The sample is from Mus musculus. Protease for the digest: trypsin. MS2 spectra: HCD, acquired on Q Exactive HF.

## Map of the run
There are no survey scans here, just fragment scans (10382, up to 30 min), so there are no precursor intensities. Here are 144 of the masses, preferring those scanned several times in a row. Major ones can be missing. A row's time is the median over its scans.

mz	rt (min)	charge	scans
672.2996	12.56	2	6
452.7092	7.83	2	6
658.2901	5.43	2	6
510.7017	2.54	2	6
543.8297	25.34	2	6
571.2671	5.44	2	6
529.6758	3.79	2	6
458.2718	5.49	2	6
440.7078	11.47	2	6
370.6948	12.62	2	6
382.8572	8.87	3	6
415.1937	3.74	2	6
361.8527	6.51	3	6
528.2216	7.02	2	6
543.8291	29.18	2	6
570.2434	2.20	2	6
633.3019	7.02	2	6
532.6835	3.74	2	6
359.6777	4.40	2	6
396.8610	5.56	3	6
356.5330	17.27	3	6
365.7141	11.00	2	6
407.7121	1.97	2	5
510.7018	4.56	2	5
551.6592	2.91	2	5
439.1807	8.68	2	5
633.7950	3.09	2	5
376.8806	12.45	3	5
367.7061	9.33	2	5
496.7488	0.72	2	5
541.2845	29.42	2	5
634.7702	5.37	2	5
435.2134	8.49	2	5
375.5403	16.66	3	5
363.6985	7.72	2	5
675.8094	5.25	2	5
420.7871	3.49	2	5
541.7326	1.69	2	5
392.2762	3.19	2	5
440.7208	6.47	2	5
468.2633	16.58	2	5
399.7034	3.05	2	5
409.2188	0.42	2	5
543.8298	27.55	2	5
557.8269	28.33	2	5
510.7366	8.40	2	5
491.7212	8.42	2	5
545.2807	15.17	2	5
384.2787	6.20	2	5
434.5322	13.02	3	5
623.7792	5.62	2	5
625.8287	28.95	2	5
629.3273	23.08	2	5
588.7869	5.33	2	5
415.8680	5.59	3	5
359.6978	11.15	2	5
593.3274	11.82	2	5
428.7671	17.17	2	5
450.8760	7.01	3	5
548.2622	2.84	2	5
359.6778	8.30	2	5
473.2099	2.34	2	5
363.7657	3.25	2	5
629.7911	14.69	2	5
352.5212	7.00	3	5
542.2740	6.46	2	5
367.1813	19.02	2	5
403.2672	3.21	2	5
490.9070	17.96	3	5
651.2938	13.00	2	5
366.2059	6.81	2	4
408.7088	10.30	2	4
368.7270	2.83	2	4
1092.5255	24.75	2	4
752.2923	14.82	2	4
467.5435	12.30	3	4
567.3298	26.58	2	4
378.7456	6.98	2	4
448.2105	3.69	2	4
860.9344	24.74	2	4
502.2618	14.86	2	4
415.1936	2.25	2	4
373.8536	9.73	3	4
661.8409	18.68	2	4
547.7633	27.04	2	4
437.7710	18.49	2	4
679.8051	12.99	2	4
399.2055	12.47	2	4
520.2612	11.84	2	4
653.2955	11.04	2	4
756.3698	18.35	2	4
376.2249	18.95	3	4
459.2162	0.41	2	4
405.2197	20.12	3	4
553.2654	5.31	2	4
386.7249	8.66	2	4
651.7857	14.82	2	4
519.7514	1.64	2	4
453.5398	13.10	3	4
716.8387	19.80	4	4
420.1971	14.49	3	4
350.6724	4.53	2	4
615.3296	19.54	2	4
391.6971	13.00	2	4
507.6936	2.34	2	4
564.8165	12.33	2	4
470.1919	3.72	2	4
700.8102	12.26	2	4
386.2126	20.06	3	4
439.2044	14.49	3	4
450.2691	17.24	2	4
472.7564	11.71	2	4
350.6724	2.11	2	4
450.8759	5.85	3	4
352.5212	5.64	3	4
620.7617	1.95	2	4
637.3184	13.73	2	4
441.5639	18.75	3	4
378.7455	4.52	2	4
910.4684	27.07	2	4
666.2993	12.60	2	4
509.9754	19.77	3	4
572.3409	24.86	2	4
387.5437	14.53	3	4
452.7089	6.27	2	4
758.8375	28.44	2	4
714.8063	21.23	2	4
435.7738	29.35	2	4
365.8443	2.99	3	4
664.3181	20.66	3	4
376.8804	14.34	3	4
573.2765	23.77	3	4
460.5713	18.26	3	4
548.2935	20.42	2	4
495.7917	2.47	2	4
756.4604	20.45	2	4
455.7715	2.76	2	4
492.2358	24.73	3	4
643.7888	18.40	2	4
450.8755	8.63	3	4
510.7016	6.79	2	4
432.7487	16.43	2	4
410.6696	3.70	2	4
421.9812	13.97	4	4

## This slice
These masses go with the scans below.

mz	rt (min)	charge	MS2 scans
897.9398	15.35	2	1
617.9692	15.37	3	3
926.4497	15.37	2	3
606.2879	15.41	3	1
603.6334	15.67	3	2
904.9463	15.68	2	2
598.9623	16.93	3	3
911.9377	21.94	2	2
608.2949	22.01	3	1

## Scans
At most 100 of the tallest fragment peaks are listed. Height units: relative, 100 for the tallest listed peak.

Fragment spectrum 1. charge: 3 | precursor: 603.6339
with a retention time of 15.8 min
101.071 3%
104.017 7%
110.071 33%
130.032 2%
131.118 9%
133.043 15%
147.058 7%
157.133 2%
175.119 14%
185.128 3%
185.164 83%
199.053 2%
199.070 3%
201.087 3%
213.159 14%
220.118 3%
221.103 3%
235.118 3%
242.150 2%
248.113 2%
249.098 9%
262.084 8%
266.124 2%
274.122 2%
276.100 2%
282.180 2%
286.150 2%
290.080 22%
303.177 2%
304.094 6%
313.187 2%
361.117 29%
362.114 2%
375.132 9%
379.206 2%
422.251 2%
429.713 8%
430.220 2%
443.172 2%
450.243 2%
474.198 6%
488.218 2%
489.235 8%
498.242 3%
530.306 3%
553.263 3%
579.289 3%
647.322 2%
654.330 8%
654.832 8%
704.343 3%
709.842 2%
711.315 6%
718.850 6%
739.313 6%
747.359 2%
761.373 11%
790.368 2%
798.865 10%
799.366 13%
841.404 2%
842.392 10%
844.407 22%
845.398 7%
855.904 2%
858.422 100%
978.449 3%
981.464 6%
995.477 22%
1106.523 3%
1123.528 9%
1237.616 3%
Peptide: VLC(cam)EALQHPGC(pam)NIQR
Confidence: 90%
Fragment matches: y1 at 175.119 | y2 at 303.177 | y4 at 530.306 | y5 at 704.343 | y6 at 761.373 | y7 at 858.422 | y7++ at 429.713 | y8 at 995.477 | y8++ at 498.242 | y9 at 1123.528 | y11++ at 654.330 | y12++ at 718.850 | y13++ at 798.865 | b2 at 213.159 | b10++ at 553.263 | y2-NH3 at 286.150 | y7-NH3 at 841.404 | y8-NH3 at 978.449 | y9-NH3 at 1106.523 | y12-H2O++ at 709.842 | y13-NH3++ at 790.368 | a2 at 185.164 | internal AL-CO at 157.133 | internal AL at 185.128 | internal EA at 201.087 | internal HP at 235.118 | internal LQ at 242.150 | internal C(cam)E-CO at 262.084 | internal QH at 266.124 | internal LC(cam) at 274.122 | internal C(cam)E at 290.080 | internal ALQ at 313.187 | internal C(cam)EA at 361.117 | internal LQH at 379.206 | internal ALQH at 450.243 | internal LC(cam)EA at 474.198 | imm. Q at 101.071 | imm. H at 110.071 | imm. C(cam) at 133.043 | y11++ isotope at 654.832 | y13++ isotope at 799.366

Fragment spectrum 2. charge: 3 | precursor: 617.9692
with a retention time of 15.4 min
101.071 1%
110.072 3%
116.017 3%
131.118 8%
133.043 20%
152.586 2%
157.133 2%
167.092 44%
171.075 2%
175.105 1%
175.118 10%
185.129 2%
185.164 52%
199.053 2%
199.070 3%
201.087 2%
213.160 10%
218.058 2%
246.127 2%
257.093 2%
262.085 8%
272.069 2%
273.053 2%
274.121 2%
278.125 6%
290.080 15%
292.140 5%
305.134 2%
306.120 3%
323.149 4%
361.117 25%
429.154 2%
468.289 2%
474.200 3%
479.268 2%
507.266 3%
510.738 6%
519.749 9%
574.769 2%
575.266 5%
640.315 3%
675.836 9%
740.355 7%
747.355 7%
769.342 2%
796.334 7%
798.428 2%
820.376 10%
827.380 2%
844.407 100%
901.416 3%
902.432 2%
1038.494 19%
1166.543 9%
Relative to scan 1, the neutral mass is about 43.01 Da heavier. Recurring here: that scan's b2 and y1. Shifted by that mass, divided by the ion's charge: that scan's y5 to 747.355 (y6 here), y8 to 1038.494, y8++ to 519.749, y9 to 1166.543, y11++ to 675.836.
Peptide: VLC(cam)EALQH(cam)PGC(cam)NIQR
Confidence: 75%
Also possible: none of these - 25%
Fragment matches: y1 at 175.118 | y6 at 747.355 | y7 at 844.407 | y8 at 1038.494 | y8++ at 519.749 | y9 at 1166.543 | y10++ at 640.315 | y11++ at 675.836 | y12++ at 740.355 | y13++ at 820.376 | b2 at 213.160 | y7-NH3 at 827.380 | y9-NH3++ at 575.266 | a2 at 185.164 | internal AL-CO at 157.133 | internal AL at 185.129 | internal EA at 201.087 | internal GC(cam) at 218.058 | internal LC(cam)-CO at 246.127 | internal C(cam)E-CO at 262.085 | internal C(cam)E-H2O at 272.069 | internal LC(cam) at 274.121 | internal C(cam)E at 290.080 | internal H(cam)P at 292.140 | internal C(cam)EA at 361.117 | internal PGC(cam)N at 429.154 | internal LC(cam)EA at 474.200 | internal ALQH(cam) at 507.266 | imm. Q at 101.071 | imm. H at 110.072 | imm. C(cam) at 133.043

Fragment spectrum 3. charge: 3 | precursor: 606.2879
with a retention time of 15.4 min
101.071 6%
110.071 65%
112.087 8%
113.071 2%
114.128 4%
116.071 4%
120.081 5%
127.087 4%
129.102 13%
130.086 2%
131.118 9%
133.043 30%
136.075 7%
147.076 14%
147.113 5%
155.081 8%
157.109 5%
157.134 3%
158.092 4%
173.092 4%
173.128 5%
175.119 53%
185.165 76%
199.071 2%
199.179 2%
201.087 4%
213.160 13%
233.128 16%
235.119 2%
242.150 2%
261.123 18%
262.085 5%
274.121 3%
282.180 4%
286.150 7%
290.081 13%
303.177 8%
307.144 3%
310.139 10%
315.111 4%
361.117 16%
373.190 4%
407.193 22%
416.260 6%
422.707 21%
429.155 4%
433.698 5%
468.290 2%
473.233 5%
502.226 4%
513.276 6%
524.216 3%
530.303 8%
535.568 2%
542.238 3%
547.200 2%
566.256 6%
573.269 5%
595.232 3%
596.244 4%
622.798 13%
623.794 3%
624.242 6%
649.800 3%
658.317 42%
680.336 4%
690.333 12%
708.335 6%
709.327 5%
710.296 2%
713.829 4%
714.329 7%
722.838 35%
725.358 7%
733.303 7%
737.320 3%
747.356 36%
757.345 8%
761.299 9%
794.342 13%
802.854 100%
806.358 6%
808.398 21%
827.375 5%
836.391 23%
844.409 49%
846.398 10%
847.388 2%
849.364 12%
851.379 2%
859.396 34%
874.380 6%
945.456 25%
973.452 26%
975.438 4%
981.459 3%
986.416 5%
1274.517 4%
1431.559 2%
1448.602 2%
Peptide: unidentified

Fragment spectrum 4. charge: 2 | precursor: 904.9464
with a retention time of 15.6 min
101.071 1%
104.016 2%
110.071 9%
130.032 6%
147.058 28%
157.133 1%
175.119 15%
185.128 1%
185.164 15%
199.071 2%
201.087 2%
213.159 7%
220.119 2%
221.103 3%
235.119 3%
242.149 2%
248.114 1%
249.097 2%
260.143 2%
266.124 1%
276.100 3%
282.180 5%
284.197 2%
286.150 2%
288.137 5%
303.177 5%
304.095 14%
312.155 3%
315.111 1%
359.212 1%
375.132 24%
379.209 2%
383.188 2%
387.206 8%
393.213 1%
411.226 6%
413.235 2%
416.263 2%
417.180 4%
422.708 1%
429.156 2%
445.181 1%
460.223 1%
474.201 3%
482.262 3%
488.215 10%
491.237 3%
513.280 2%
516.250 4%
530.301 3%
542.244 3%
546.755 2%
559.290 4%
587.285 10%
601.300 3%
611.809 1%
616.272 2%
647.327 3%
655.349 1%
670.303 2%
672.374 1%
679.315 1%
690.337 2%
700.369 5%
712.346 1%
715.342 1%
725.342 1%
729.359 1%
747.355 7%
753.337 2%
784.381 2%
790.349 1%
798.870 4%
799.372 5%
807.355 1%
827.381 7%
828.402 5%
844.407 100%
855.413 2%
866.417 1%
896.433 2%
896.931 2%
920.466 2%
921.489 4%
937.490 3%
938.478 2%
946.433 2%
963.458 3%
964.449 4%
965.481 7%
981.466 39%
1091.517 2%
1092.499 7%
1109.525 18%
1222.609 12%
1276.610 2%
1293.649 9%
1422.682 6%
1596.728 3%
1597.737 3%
The same neutral mass as scan 1, in a different charge state and at about the same time. A modification may sit on another residue here, which would move the fragments between the two sites. Shared peaks include scan 1's b2, y1, y2, y4 and y13++.
Peptide: VLC(pam)EALQHPGC(cam)NIQR
Confidence: 90%
Fragment matches: y1 at 175.119 | y2 at 303.177 | y3 at 416.263 | y4 at 530.301 | y5 at 690.337 | y6 at 747.355 | y7 at 844.407 | y7++ at 422.708 | y8 at 981.466 | y8++ at 491.237 | y9 at 1109.525 | y10 at 1222.609 | y10++ at 611.809 | y11 at 1293.649 | y11++ at 647.327 | y12 at 1422.682 | y13 at 1596.728 | y13++ at 798.870 | y14++ at 855.413 | b2 at 213.159 | b3 at 387.206 | b4 at 516.250 | b5 at 587.285 | b6 at 700.369 | b8 at 965.481 | y2-NH3 at 286.150 | y4-NH3 at 513.280 | y7-NH3 at 827.381 | y8-NH3 at 964.449 | y9-NH3 at 1092.499 | y9-NH3++ at 546.755 | y11-NH3 at 1276.610 | a2 at 185.164 | a3 at 359.212 | a5 at 559.290 | a6 at 672.374 | a8 at 937.490 | parent-NH3++ at 896.433 | internal AL-CO at 157.133 | internal AL at 185.128 | internal EA at 201.087 | internal HP at 235.119 | internal LQ at 242.149 | internal LC(pam)-CO at 260.143 | internal QH at 266.124 | internal C(pam)E-CO at 276.100 | internal LC(pam) at 288.137 | internal C(pam)E at 304.095 | internal PGC(cam) at 315.111 | internal C(pam)EA at 375.132 | internal LQH at 379.209 | internal LC(pam)E at 417.180 | internal PGC(cam)N at 429.156 | internal LC(pam)EA at 488.215 | imm. Q at 101.071 | imm. H at 110.071 | y13++ isotope at 799.372 | parent-NH3++ isotope at 896.931 | y13 isotope at 1597.737

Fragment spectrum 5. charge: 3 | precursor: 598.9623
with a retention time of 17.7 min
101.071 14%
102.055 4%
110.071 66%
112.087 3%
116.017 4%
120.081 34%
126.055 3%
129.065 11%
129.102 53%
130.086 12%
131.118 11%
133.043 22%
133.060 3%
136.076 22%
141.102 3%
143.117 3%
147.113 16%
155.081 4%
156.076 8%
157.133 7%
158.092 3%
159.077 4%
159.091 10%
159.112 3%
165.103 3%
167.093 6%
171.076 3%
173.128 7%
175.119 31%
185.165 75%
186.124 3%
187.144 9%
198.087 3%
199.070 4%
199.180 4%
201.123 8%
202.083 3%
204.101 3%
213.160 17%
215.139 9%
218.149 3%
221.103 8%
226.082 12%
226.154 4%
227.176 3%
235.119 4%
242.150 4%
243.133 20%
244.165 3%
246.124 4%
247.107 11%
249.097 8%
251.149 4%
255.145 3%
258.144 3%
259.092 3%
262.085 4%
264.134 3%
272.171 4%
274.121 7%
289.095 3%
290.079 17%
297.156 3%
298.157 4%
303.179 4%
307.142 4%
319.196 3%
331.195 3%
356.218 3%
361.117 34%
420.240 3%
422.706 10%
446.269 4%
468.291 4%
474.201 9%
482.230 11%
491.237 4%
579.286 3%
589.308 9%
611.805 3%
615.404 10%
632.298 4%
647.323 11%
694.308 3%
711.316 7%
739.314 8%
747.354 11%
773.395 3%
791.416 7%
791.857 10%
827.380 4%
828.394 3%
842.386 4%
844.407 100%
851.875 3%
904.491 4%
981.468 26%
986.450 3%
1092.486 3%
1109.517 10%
Compared with scan 4, this peptide measures about 14.01 Da lighter. The peaks in common include that scan's y6, y7, y7++, y8, y8++, y9, y10++ and y11++. Moved by the same mass, divided by the ion's charge: that scan's y13++ to 791.857.
Peptide: VLC(cam)EALQHPGC(cam)NIQR
Confidence: 99%
Fragment matches: y1 at 175.119 | y2 at 303.179 | y6 at 747.354 | y7 at 844.407 | y7++ at 422.706 | y8 at 981.468 | y8++ at 491.237 | y9 at 1109.517 | y10++ at 611.805 | y11++ at 647.323 | y13++ at 791.857 | b2 at 213.160 | y1-NH3 at 158.092 | y7-NH3 at 827.380 | y9-NH3 at 1092.486 | a2 at 185.165 | internal C(cam)EA at 361.117 | internal LC(cam)EA at 474.201 | imm. Q at 101.071 | imm. E at 102.055 | imm. H at 110.071 | imm. R-NH3 at 112.087 | imm. C(cam) at 133.043

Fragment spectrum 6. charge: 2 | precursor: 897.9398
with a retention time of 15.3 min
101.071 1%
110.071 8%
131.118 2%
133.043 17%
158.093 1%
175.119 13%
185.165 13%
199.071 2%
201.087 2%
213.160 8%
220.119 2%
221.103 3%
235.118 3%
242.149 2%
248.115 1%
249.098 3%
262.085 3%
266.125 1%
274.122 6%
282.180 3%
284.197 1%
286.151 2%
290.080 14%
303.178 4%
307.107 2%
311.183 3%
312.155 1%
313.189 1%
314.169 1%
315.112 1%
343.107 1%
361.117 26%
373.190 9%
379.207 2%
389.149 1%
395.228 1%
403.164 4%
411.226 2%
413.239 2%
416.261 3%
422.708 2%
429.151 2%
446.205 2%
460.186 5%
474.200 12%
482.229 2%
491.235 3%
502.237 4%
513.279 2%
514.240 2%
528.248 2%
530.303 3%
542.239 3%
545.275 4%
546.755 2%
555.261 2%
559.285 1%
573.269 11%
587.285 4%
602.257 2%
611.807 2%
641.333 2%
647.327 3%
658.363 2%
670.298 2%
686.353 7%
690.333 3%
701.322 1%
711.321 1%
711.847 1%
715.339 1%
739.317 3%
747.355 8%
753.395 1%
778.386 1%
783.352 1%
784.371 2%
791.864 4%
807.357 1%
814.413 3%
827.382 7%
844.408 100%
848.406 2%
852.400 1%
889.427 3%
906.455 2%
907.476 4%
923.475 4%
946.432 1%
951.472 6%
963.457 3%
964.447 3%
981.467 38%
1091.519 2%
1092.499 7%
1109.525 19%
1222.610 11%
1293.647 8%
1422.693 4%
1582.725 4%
The same neutral mass as scan 5, in a different charge state, but 2 min earlier. Shared peaks include scan 5's y7, y7++, y8, y8++, y9, y10++, y11++ and y13++.
Peptide: VLC(cam)EALQHPGC(cam)NIQR
Confidence: 99%
Fragment matches: y1 at 175.119 | y2 at 303.178 | y3 at 416.261 | y4 at 530.303 | y5 at 690.333 | y6 at 747.355 | y7 at 844.408 | y7++ at 422.708 | y8 at 981.467 | y8++ at 491.235 | y9 at 1109.525 | y9++ at 555.261 | y10 at 1222.610 | y10++ at 611.807 | y11 at 1293.647 | y11++ at 647.327 | y12 at 1422.693 | y12++ at 711.847 | y13 at 1582.725 | y13++ at 791.864 | y14++ at 848.406 | b2 at 213.160 | b3 at 373.190 | b4 at 502.237 | b5 at 573.269 | b6 at 686.353 | b7 at 814.413 | b8 at 951.472 | y1-NH3 at 158.093 | y2-NH3 at 286.151 | y4-NH3 at 513.279 | y7-NH3 at 827.382 | y8-NH3 at 964.447 | y9-NH3 at 1092.499 | y9-NH3++ at 546.755 | y13-NH3++ at 783.352 | a2 at 185.165 | a5 at 545.275 | a6 at 658.363 | a8 at 923.475 | parent-NH3++ at 889.427 | internal EA at 201.087 | internal HP at 235.118 | internal LQ at 242.149 | internal C(cam)E-CO at 262.085 | internal QH at 266.125 | internal LC(cam) at 274.122 | internal C(cam)E at 290.080 | internal ALQ at 313.189 | internal EAL at 314.169 | internal PGC(cam) at 315.112 | internal C(cam)EA-H2O at 343.107 | internal C(cam)EA at 361.117 | internal LQH at 379.207 | internal LC(cam)E at 403.164 | internal LC(cam)EA at 474.200 | internal PGC(cam)NI at 542.239 | internal PGC(cam)NIQ at 670.298 | imm. Q at 101.071 | imm. H at 110.071 | imm. C(cam) at 133.043

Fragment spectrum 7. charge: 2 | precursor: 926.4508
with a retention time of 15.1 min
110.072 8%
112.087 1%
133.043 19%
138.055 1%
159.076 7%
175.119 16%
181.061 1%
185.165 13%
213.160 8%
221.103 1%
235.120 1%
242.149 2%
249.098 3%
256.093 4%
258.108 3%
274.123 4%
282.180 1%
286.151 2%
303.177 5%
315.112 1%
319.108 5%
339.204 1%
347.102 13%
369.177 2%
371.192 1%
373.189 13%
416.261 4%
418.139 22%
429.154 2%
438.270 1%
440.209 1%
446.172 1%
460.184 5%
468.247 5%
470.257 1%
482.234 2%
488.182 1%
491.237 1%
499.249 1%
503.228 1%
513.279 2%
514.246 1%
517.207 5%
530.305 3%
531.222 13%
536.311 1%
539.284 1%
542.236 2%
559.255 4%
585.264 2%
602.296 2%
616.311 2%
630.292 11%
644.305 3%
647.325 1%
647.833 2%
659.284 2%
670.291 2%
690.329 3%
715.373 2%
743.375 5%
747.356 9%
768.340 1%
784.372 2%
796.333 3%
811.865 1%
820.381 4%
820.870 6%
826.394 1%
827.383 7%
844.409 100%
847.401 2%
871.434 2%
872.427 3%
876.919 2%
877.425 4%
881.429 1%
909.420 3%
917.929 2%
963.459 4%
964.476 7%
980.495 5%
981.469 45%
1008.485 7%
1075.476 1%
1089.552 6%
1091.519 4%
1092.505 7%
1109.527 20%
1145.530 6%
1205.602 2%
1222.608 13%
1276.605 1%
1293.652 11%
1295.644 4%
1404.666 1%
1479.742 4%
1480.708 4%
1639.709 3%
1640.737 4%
Relative to scan 5, the neutral mass is about 57.02 Da heavier. Recurring here: scan 5's y1, y2, y6, y7, y8, y8++, y9 and y11++. Shifted by that mass, divided by the ion's charge: that scan's y13++ to 820.381.
Peptide: VLC(cam)E(cam)ALQHPGC(cam)NIQR
Confidence: 90%
Fragment matches: y1 at 175.119 | y2 at 303.177 | y3 at 416.261 | y4 at 530.305 | y5 at 690.329 | y6 at 747.356 | y7 at 844.409 | y8 at 981.469 | y8++ at 491.237 | y9 at 1109.527 | y10 at 1222.608 | y11 at 1293.652 | y11++ at 647.325 | y13++ at 820.381 | y14++ at 876.919 | b2 at 213.160 | b3 at 373.189 | b4 at 559.255 | b5 at 630.292 | b6 at 743.375 | b7 at 871.434 | b8 at 1008.485 | y2-NH3 at 286.151 | y4-NH3 at 513.279 | y7-NH3 at 827.383 | y9-NH3 at 1092.505 | y13-NH3++ at 811.865 | b10-NH3 at 1145.530 | a2 at 185.165 | a5 at 602.296 | a8 at 980.495 | parent-NH3++ at 917.929 | internal HP at 235.120 | internal LQ at 242.149 | internal E(cam)A at 258.108 | internal LC(cam) at 274.123 | internal PGC(cam) at 315.112 | internal C(cam)E(cam)-CO at 319.108 | internal C(cam)E(cam) at 347.102 | internal E(cam)AL at 371.192 | internal C(cam)E(cam)A at 418.139 | internal PGC(cam)N at 429.154 | internal LC(cam)E(cam) at 460.184 | internal E(cam)ALQ at 499.249 | internal LC(cam)E(cam)A at 531.222 | internal PGC(cam)NI at 542.236 | imm. H at 110.072 | imm. R-NH3 at 112.087 | imm. C(cam) at 133.043 | y14++ isotope at 877.425

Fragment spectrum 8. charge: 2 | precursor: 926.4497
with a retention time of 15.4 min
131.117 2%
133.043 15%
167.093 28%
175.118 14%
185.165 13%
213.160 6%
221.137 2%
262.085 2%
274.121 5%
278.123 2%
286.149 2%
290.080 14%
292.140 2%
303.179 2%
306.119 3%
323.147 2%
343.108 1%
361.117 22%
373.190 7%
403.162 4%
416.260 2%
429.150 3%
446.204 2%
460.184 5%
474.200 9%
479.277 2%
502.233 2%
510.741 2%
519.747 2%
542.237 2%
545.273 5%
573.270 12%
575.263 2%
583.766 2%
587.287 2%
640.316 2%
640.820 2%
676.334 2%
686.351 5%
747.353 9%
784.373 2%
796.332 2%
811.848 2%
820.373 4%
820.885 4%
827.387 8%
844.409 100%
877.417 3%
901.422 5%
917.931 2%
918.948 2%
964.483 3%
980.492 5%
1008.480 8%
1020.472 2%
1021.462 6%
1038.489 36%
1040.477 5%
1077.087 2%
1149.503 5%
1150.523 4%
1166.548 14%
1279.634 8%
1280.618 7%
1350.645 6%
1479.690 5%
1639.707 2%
The same precursor as scan 7 and at about the same time. A modification may sit on another residue here, which would move the fragments between the two sites. Recurring here: that scan's b3, b8, y1, y2, y3, y6, y7 and y13++.
Peptide: VLC(cam)EALQH(cam)PGC(cam)NIQR
Confidence: 90%
Fragment matches: y1 at 175.118 | y2 at 303.179 | y3 at 416.260 | y6 at 747.353 | y7 at 844.409 | y8 at 1038.489 | y8++ at 519.747 | y9 at 1166.548 | y10 at 1279.634 | y10++ at 640.316 | y12 at 1479.690 | y13++ at 820.373 | b2 at 213.160 | b3 at 373.190 | b4 at 502.233 | b5 at 573.270 | b6 at 686.351 | b8 at 1008.480 | y2-NH3 at 286.149 | y7-NH3 at 827.387 | y8-NH3 at 1021.462 | y9-NH3 at 1149.503 | y9-NH3++ at 575.263 | y13-NH3++ at 811.848 | a2 at 185.165 | a5 at 545.273 | a8 at 980.492 | parent-NH3++ at 917.931 | internal C(cam)E-CO at 262.085 | internal LC(cam) at 274.121 | internal C(cam)E at 290.080 | internal H(cam)P at 292.140 | internal QH(cam) at 323.147 | internal C(cam)EA-H2O at 343.108 | internal C(cam)EA at 361.117 | internal LC(cam)E at 403.162 | internal LC(cam)EA at 474.200 | internal PGC(cam)NI at 542.237 | imm. C(cam) at 133.043 | y10++ isotope at 640.820

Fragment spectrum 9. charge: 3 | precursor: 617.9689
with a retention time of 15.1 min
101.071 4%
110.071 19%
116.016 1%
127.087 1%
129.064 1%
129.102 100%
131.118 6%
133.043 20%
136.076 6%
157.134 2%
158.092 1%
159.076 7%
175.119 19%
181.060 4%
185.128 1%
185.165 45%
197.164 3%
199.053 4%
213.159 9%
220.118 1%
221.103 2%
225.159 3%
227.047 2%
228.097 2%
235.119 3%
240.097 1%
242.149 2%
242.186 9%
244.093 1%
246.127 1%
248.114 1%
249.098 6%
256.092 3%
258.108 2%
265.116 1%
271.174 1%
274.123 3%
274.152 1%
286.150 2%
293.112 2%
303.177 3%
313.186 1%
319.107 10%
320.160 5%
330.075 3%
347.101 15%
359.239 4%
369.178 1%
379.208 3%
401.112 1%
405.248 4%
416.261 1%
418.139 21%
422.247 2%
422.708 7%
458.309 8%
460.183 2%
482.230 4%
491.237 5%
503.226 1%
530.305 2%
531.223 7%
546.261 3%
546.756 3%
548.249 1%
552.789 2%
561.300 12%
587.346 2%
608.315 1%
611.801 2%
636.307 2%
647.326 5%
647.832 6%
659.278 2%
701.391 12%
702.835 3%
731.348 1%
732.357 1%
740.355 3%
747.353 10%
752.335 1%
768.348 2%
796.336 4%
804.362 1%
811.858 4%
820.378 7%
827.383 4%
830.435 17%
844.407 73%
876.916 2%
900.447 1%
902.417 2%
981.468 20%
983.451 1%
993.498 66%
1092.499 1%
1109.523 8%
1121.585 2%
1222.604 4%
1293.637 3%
Same neutral mass as scan 8, in a different charge state and at about the same time. A modification may sit on another residue here, which would move the fragments between the two sites. Recurring here: that scan's b2, y1, y2, y3, y6, y7 and y13++.
Peptide: VLC(cam)E(cam)ALQHPGC(cam)NIQR
Confidence: 90%
Fragment matches: y1 at 175.119 | y2 at 303.177 | y3 at 416.261 | y4 at 530.305 | y6 at 747.353 | y7 at 844.407 | y7++ at 422.708 | y8 at 981.468 | y8++ at 491.237 | y9 at 1109.523 | y10 at 1222.604 | y11 at 1293.637 | y11++ at 647.326 | y12++ at 740.355 | y13++ at 820.378 | y14++ at 876.916 | b2 at 213.159 | y1-NH3 at 158.092 | y2-NH3 at 286.150 | y7-NH3 at 827.383 | y9-NH3 at 1092.499 | y9-NH3++ at 546.756 | y12-H2O++ at 731.348 | y13-NH3++ at 811.858 | a2 at 185.165 | internal ALQ at 313.186 | internal LQH at 379.208 | internal C(cam)E(cam)A at 418.139 | internal LC(cam)E(cam) at 460.183 | internal LC(cam)E(cam)A at 531.223 | imm. Q at 101.071 | imm. H at 110.071 | imm. C(cam) at 133.043 | y11++ isotope at 647.832

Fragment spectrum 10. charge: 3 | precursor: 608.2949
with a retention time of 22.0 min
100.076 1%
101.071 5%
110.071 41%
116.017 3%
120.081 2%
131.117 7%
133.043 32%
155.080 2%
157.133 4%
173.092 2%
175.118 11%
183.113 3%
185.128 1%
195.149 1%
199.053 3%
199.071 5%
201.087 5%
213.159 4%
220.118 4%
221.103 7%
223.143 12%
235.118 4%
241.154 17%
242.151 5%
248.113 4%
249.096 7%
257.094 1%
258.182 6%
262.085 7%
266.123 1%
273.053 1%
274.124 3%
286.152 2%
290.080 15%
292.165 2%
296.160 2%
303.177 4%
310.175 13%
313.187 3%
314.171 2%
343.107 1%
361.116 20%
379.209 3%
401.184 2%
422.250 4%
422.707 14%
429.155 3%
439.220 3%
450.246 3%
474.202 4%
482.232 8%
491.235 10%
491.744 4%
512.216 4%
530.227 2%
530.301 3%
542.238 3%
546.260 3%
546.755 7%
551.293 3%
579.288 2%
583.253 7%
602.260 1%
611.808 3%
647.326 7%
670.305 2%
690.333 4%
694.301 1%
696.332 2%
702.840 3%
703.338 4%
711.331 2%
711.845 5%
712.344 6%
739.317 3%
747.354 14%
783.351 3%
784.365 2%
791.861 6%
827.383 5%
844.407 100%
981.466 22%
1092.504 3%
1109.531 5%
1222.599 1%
Relative to scan 5, the neutral mass is about 28.00 Da heavier. Shared peaks include that scan's y7, y7++, y8, y8++, y9, y10++, y11++ and y13++. Shifted by that mass: that scan's b2 to 241.154.
Peptide: (fo)-VLC(cam)EALQHPGC(cam)NIQR
Confidence: 65%
Also possible: none of these - 35%
Fragment matches: y1 at 175.118 | y2 at 303.177 | y4 at 530.301 | y5 at 690.333 | y6 at 747.354 | y7 at 844.407 | y7++ at 422.707 | y8 at 981.466 | y8++ at 491.235 | y9 at 1109.531 | y10 at 1222.599 | y10++ at 611.808 | y11++ at 647.326 | y12++ at 711.845 | y13++ at 791.861 | b2 at 241.154 | b3 at 401.184 | b4 at 530.227 | y2-NH3 at 286.152 | y7-NH3 at 827.383 | y9-NH3 at 1092.504 | y9-NH3++ at 546.755 | y12-H2O++ at 702.840 | y12-NH3++ at 703.338 | y13-NH3++ at 783.351 | b2-H2O at 223.143 | b4-H2O at 512.216 | b5-H2O at 583.253 | b6-H2O at 696.332 | a1 at 100.076 | a2 at 213.159 | internal PG at 155.080 | internal AL-CO at 157.133 | internal EA-CO at 173.092 | internal AL at 185.128 | internal EA at 201.087 | internal HP at 235.118 | internal LQ at 242.151 | internal C(cam)E-CO at 262.085 | internal QH at 266.123 | internal C(cam)E at 290.080 | internal EAL-H2O at 296.160 | internal ALQ at 313.187 | internal EAL at 314.171 | internal C(cam)EA-H2O at 343.107 | internal C(cam)EA at 361.116 | internal LQH at 379.209 | internal PGC(cam)N at 429.155 | internal ALQH at 450.246 | internal LC(cam)EA at 474.202 | internal PGC(cam)NI at 542.238 | imm. Q at 101.071 | imm. H at 110.071 | imm. C(cam) at 133.043 | y12++ isotope at 712.344

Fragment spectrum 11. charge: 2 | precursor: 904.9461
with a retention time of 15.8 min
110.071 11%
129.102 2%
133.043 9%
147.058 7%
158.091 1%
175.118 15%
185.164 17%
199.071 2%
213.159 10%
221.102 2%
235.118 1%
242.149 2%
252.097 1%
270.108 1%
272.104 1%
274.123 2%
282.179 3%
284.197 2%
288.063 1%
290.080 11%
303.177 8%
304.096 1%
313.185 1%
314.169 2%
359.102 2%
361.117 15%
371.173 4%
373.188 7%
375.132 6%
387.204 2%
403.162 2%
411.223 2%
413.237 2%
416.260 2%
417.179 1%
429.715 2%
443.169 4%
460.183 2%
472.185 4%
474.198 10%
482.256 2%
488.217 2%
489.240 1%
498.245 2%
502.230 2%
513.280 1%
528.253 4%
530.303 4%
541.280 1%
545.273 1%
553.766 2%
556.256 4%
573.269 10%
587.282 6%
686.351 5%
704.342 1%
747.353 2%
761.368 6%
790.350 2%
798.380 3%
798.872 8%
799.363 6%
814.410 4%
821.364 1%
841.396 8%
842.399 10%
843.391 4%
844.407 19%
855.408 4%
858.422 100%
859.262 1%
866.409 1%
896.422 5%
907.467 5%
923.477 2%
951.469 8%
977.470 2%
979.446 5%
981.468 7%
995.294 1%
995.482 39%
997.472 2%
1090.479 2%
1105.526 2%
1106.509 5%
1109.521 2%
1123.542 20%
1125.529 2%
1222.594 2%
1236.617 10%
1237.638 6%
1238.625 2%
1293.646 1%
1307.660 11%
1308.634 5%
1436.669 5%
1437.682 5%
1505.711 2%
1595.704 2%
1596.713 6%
The same precursor as scan 4 and at about the same time. A modification may sit on another residue here, which would move the fragments between the two sites. Recurring here: that scan's b2, y1, y2, y3, y4, y13, y13++ and y14++.
Peptide: VLC(cam)EALQHPGC(pam)NIQR
Confidence: 85%
Also possible: none of these - 15%
Fragment matches: y1 at 175.118 | y2 at 303.177 | y3 at 416.260 | y4 at 530.303 | y5 at 704.342 | y6 at 761.368 | y7 at 858.422 | y7++ at 429.715 | y8 at 995.482 | y8++ at 498.245 | y9 at 1123.542 | y10 at 1236.617 | y11 at 1307.660 | y13 at 1596.713 | y13++ at 798.872 | y14++ at 855.408 | b2 at 213.159 | b3 at 373.188 | b4 at 502.230 | b5 at 573.269 | b6 at 686.351 | b7 at 814.410 | b8 at 951.469 | y1-NH3 at 158.091 | y4-NH3 at 513.280 | y7-NH3 at 841.396 | y9-NH3 at 1106.509 | y9-NH3++ at 553.766 | y13-NH3++ at 790.350 | a2 at 185.164 | a5 at 545.273 | a8 at 923.477 | parent-NH3++ at 896.422 | internal HP at 235.118 | internal LQ at 242.149 | internal LC(cam) at 274.123 | internal C(cam)E at 290.080 | internal ALQ at 313.185 | internal EAL at 314.169 | internal C(cam)EA at 361.117 | internal LC(cam)E at 403.162 | internal PGC(pam)N at 443.169 | internal LC(cam)EA at 474.198 | internal PGC(pam)NI at 556.256 | imm. H at 110.071 | imm. C(cam) at 133.043

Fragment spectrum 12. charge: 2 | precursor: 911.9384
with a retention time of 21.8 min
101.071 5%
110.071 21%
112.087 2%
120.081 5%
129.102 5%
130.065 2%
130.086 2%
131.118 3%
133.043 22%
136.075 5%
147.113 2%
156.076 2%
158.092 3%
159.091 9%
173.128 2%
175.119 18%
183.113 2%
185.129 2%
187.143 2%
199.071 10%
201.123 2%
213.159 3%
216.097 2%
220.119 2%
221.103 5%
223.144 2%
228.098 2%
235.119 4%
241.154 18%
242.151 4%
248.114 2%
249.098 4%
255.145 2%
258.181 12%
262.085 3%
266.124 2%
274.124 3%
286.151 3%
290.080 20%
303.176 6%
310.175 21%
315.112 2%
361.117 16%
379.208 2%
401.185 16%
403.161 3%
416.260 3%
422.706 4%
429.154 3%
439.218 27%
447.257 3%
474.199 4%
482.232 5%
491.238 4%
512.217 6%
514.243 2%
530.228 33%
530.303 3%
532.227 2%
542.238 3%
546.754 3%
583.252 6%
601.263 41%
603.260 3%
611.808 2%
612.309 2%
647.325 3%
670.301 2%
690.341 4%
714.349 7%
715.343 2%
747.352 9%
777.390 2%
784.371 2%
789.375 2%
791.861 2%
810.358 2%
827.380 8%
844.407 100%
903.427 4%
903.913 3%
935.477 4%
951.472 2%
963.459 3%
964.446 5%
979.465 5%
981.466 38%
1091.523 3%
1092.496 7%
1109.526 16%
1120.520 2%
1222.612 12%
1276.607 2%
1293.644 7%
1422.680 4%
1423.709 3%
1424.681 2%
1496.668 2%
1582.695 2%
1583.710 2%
Against scan 5, the neutral mass is about 28.00 Da heavier. The peaks in common include that scan's y7, y7++, y8, y8++, y9, y10++, y11++ and y13++. Shifted by that mass: that scan's b2 to 241.154.
Peptide: (fo)-VLC(cam)EALQHPGC(cam)NIQR
Confidence: 90%
Fragment matches: y1 at 175.119 | y2 at 303.176 | y3 at 416.260 | y4 at 530.303 | y5 at 690.341 | y6 at 747.352 | y7 at 844.407 | y7++ at 422.706 | y8 at 981.466 | y8++ at 491.238 | y9 at 1109.526 | y10 at 1222.612 | y10++ at 611.808 | y11 at 1293.644 | y11++ at 647.325 | y12 at 1422.680 | y13++ at 791.861 | b2 at 241.154 | b3 at 401.185 | b4 at 530.228 | b5 at 601.263 | b6 at 714.349 | b8 at 979.465 | y1-NH3 at 158.092 | y2-NH3 at 286.151 | y7-NH3 at 827.380 | y8-NH3 at 964.446 | y9-NH3 at 1092.496 | y9-NH3++ at 546.754 | y11-NH3 at 1276.607 | b2-H2O at 223.144 | b4-H2O at 512.217 | b5-H2O at 583.252 | a2 at 213.159 | a8 at 951.472 | parent-NH3++ at 903.427 | internal AL at 185.129 | internal HP at 235.119 | internal LQ at 242.151 | internal C(cam)E-CO at 262.085 | internal QH at 266.124 | internal LC(cam) at 274.124 | internal C(cam)E at 290.080 | internal PGC(cam) at 315.112 | internal C(cam)EA at 361.117 | internal LQH at 379.208 | internal LC(cam)E at 403.161 | internal PGC(cam)N at 429.154 | internal LC(cam)EA at 474.199 | internal PGC(cam)NI at 542.238 | internal PGC(cam)NIQ at 670.301 | imm. Q at 101.071 | imm. H at 110.071 | imm. R-NH3 at 112.087 | imm. C(cam) at 133.043 | y10++ isotope at 612.309

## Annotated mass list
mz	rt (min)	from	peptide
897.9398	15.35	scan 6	VLC(cam)EALQHPGC(cam)NIQR
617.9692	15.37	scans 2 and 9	VLC(cam)E(cam)ALQHPGC(cam)NIQR
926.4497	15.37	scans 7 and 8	VLC(cam)E(cam)ALQHPGC(cam)NIQR
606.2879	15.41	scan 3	unlabelled
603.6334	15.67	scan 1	VLC(cam)EALQHPGC(pam)NIQR
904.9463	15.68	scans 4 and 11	VLC(pam)EALQHPGC(cam)NIQR
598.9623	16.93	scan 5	VLC(cam)EALQHPGC(cam)NIQR
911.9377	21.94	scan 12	(fo)-VLC(cam)EALQHPGC(cam)NIQR
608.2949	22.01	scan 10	(fo)-VLC(cam)EALQHPGC(cam)NIQR (uncertain)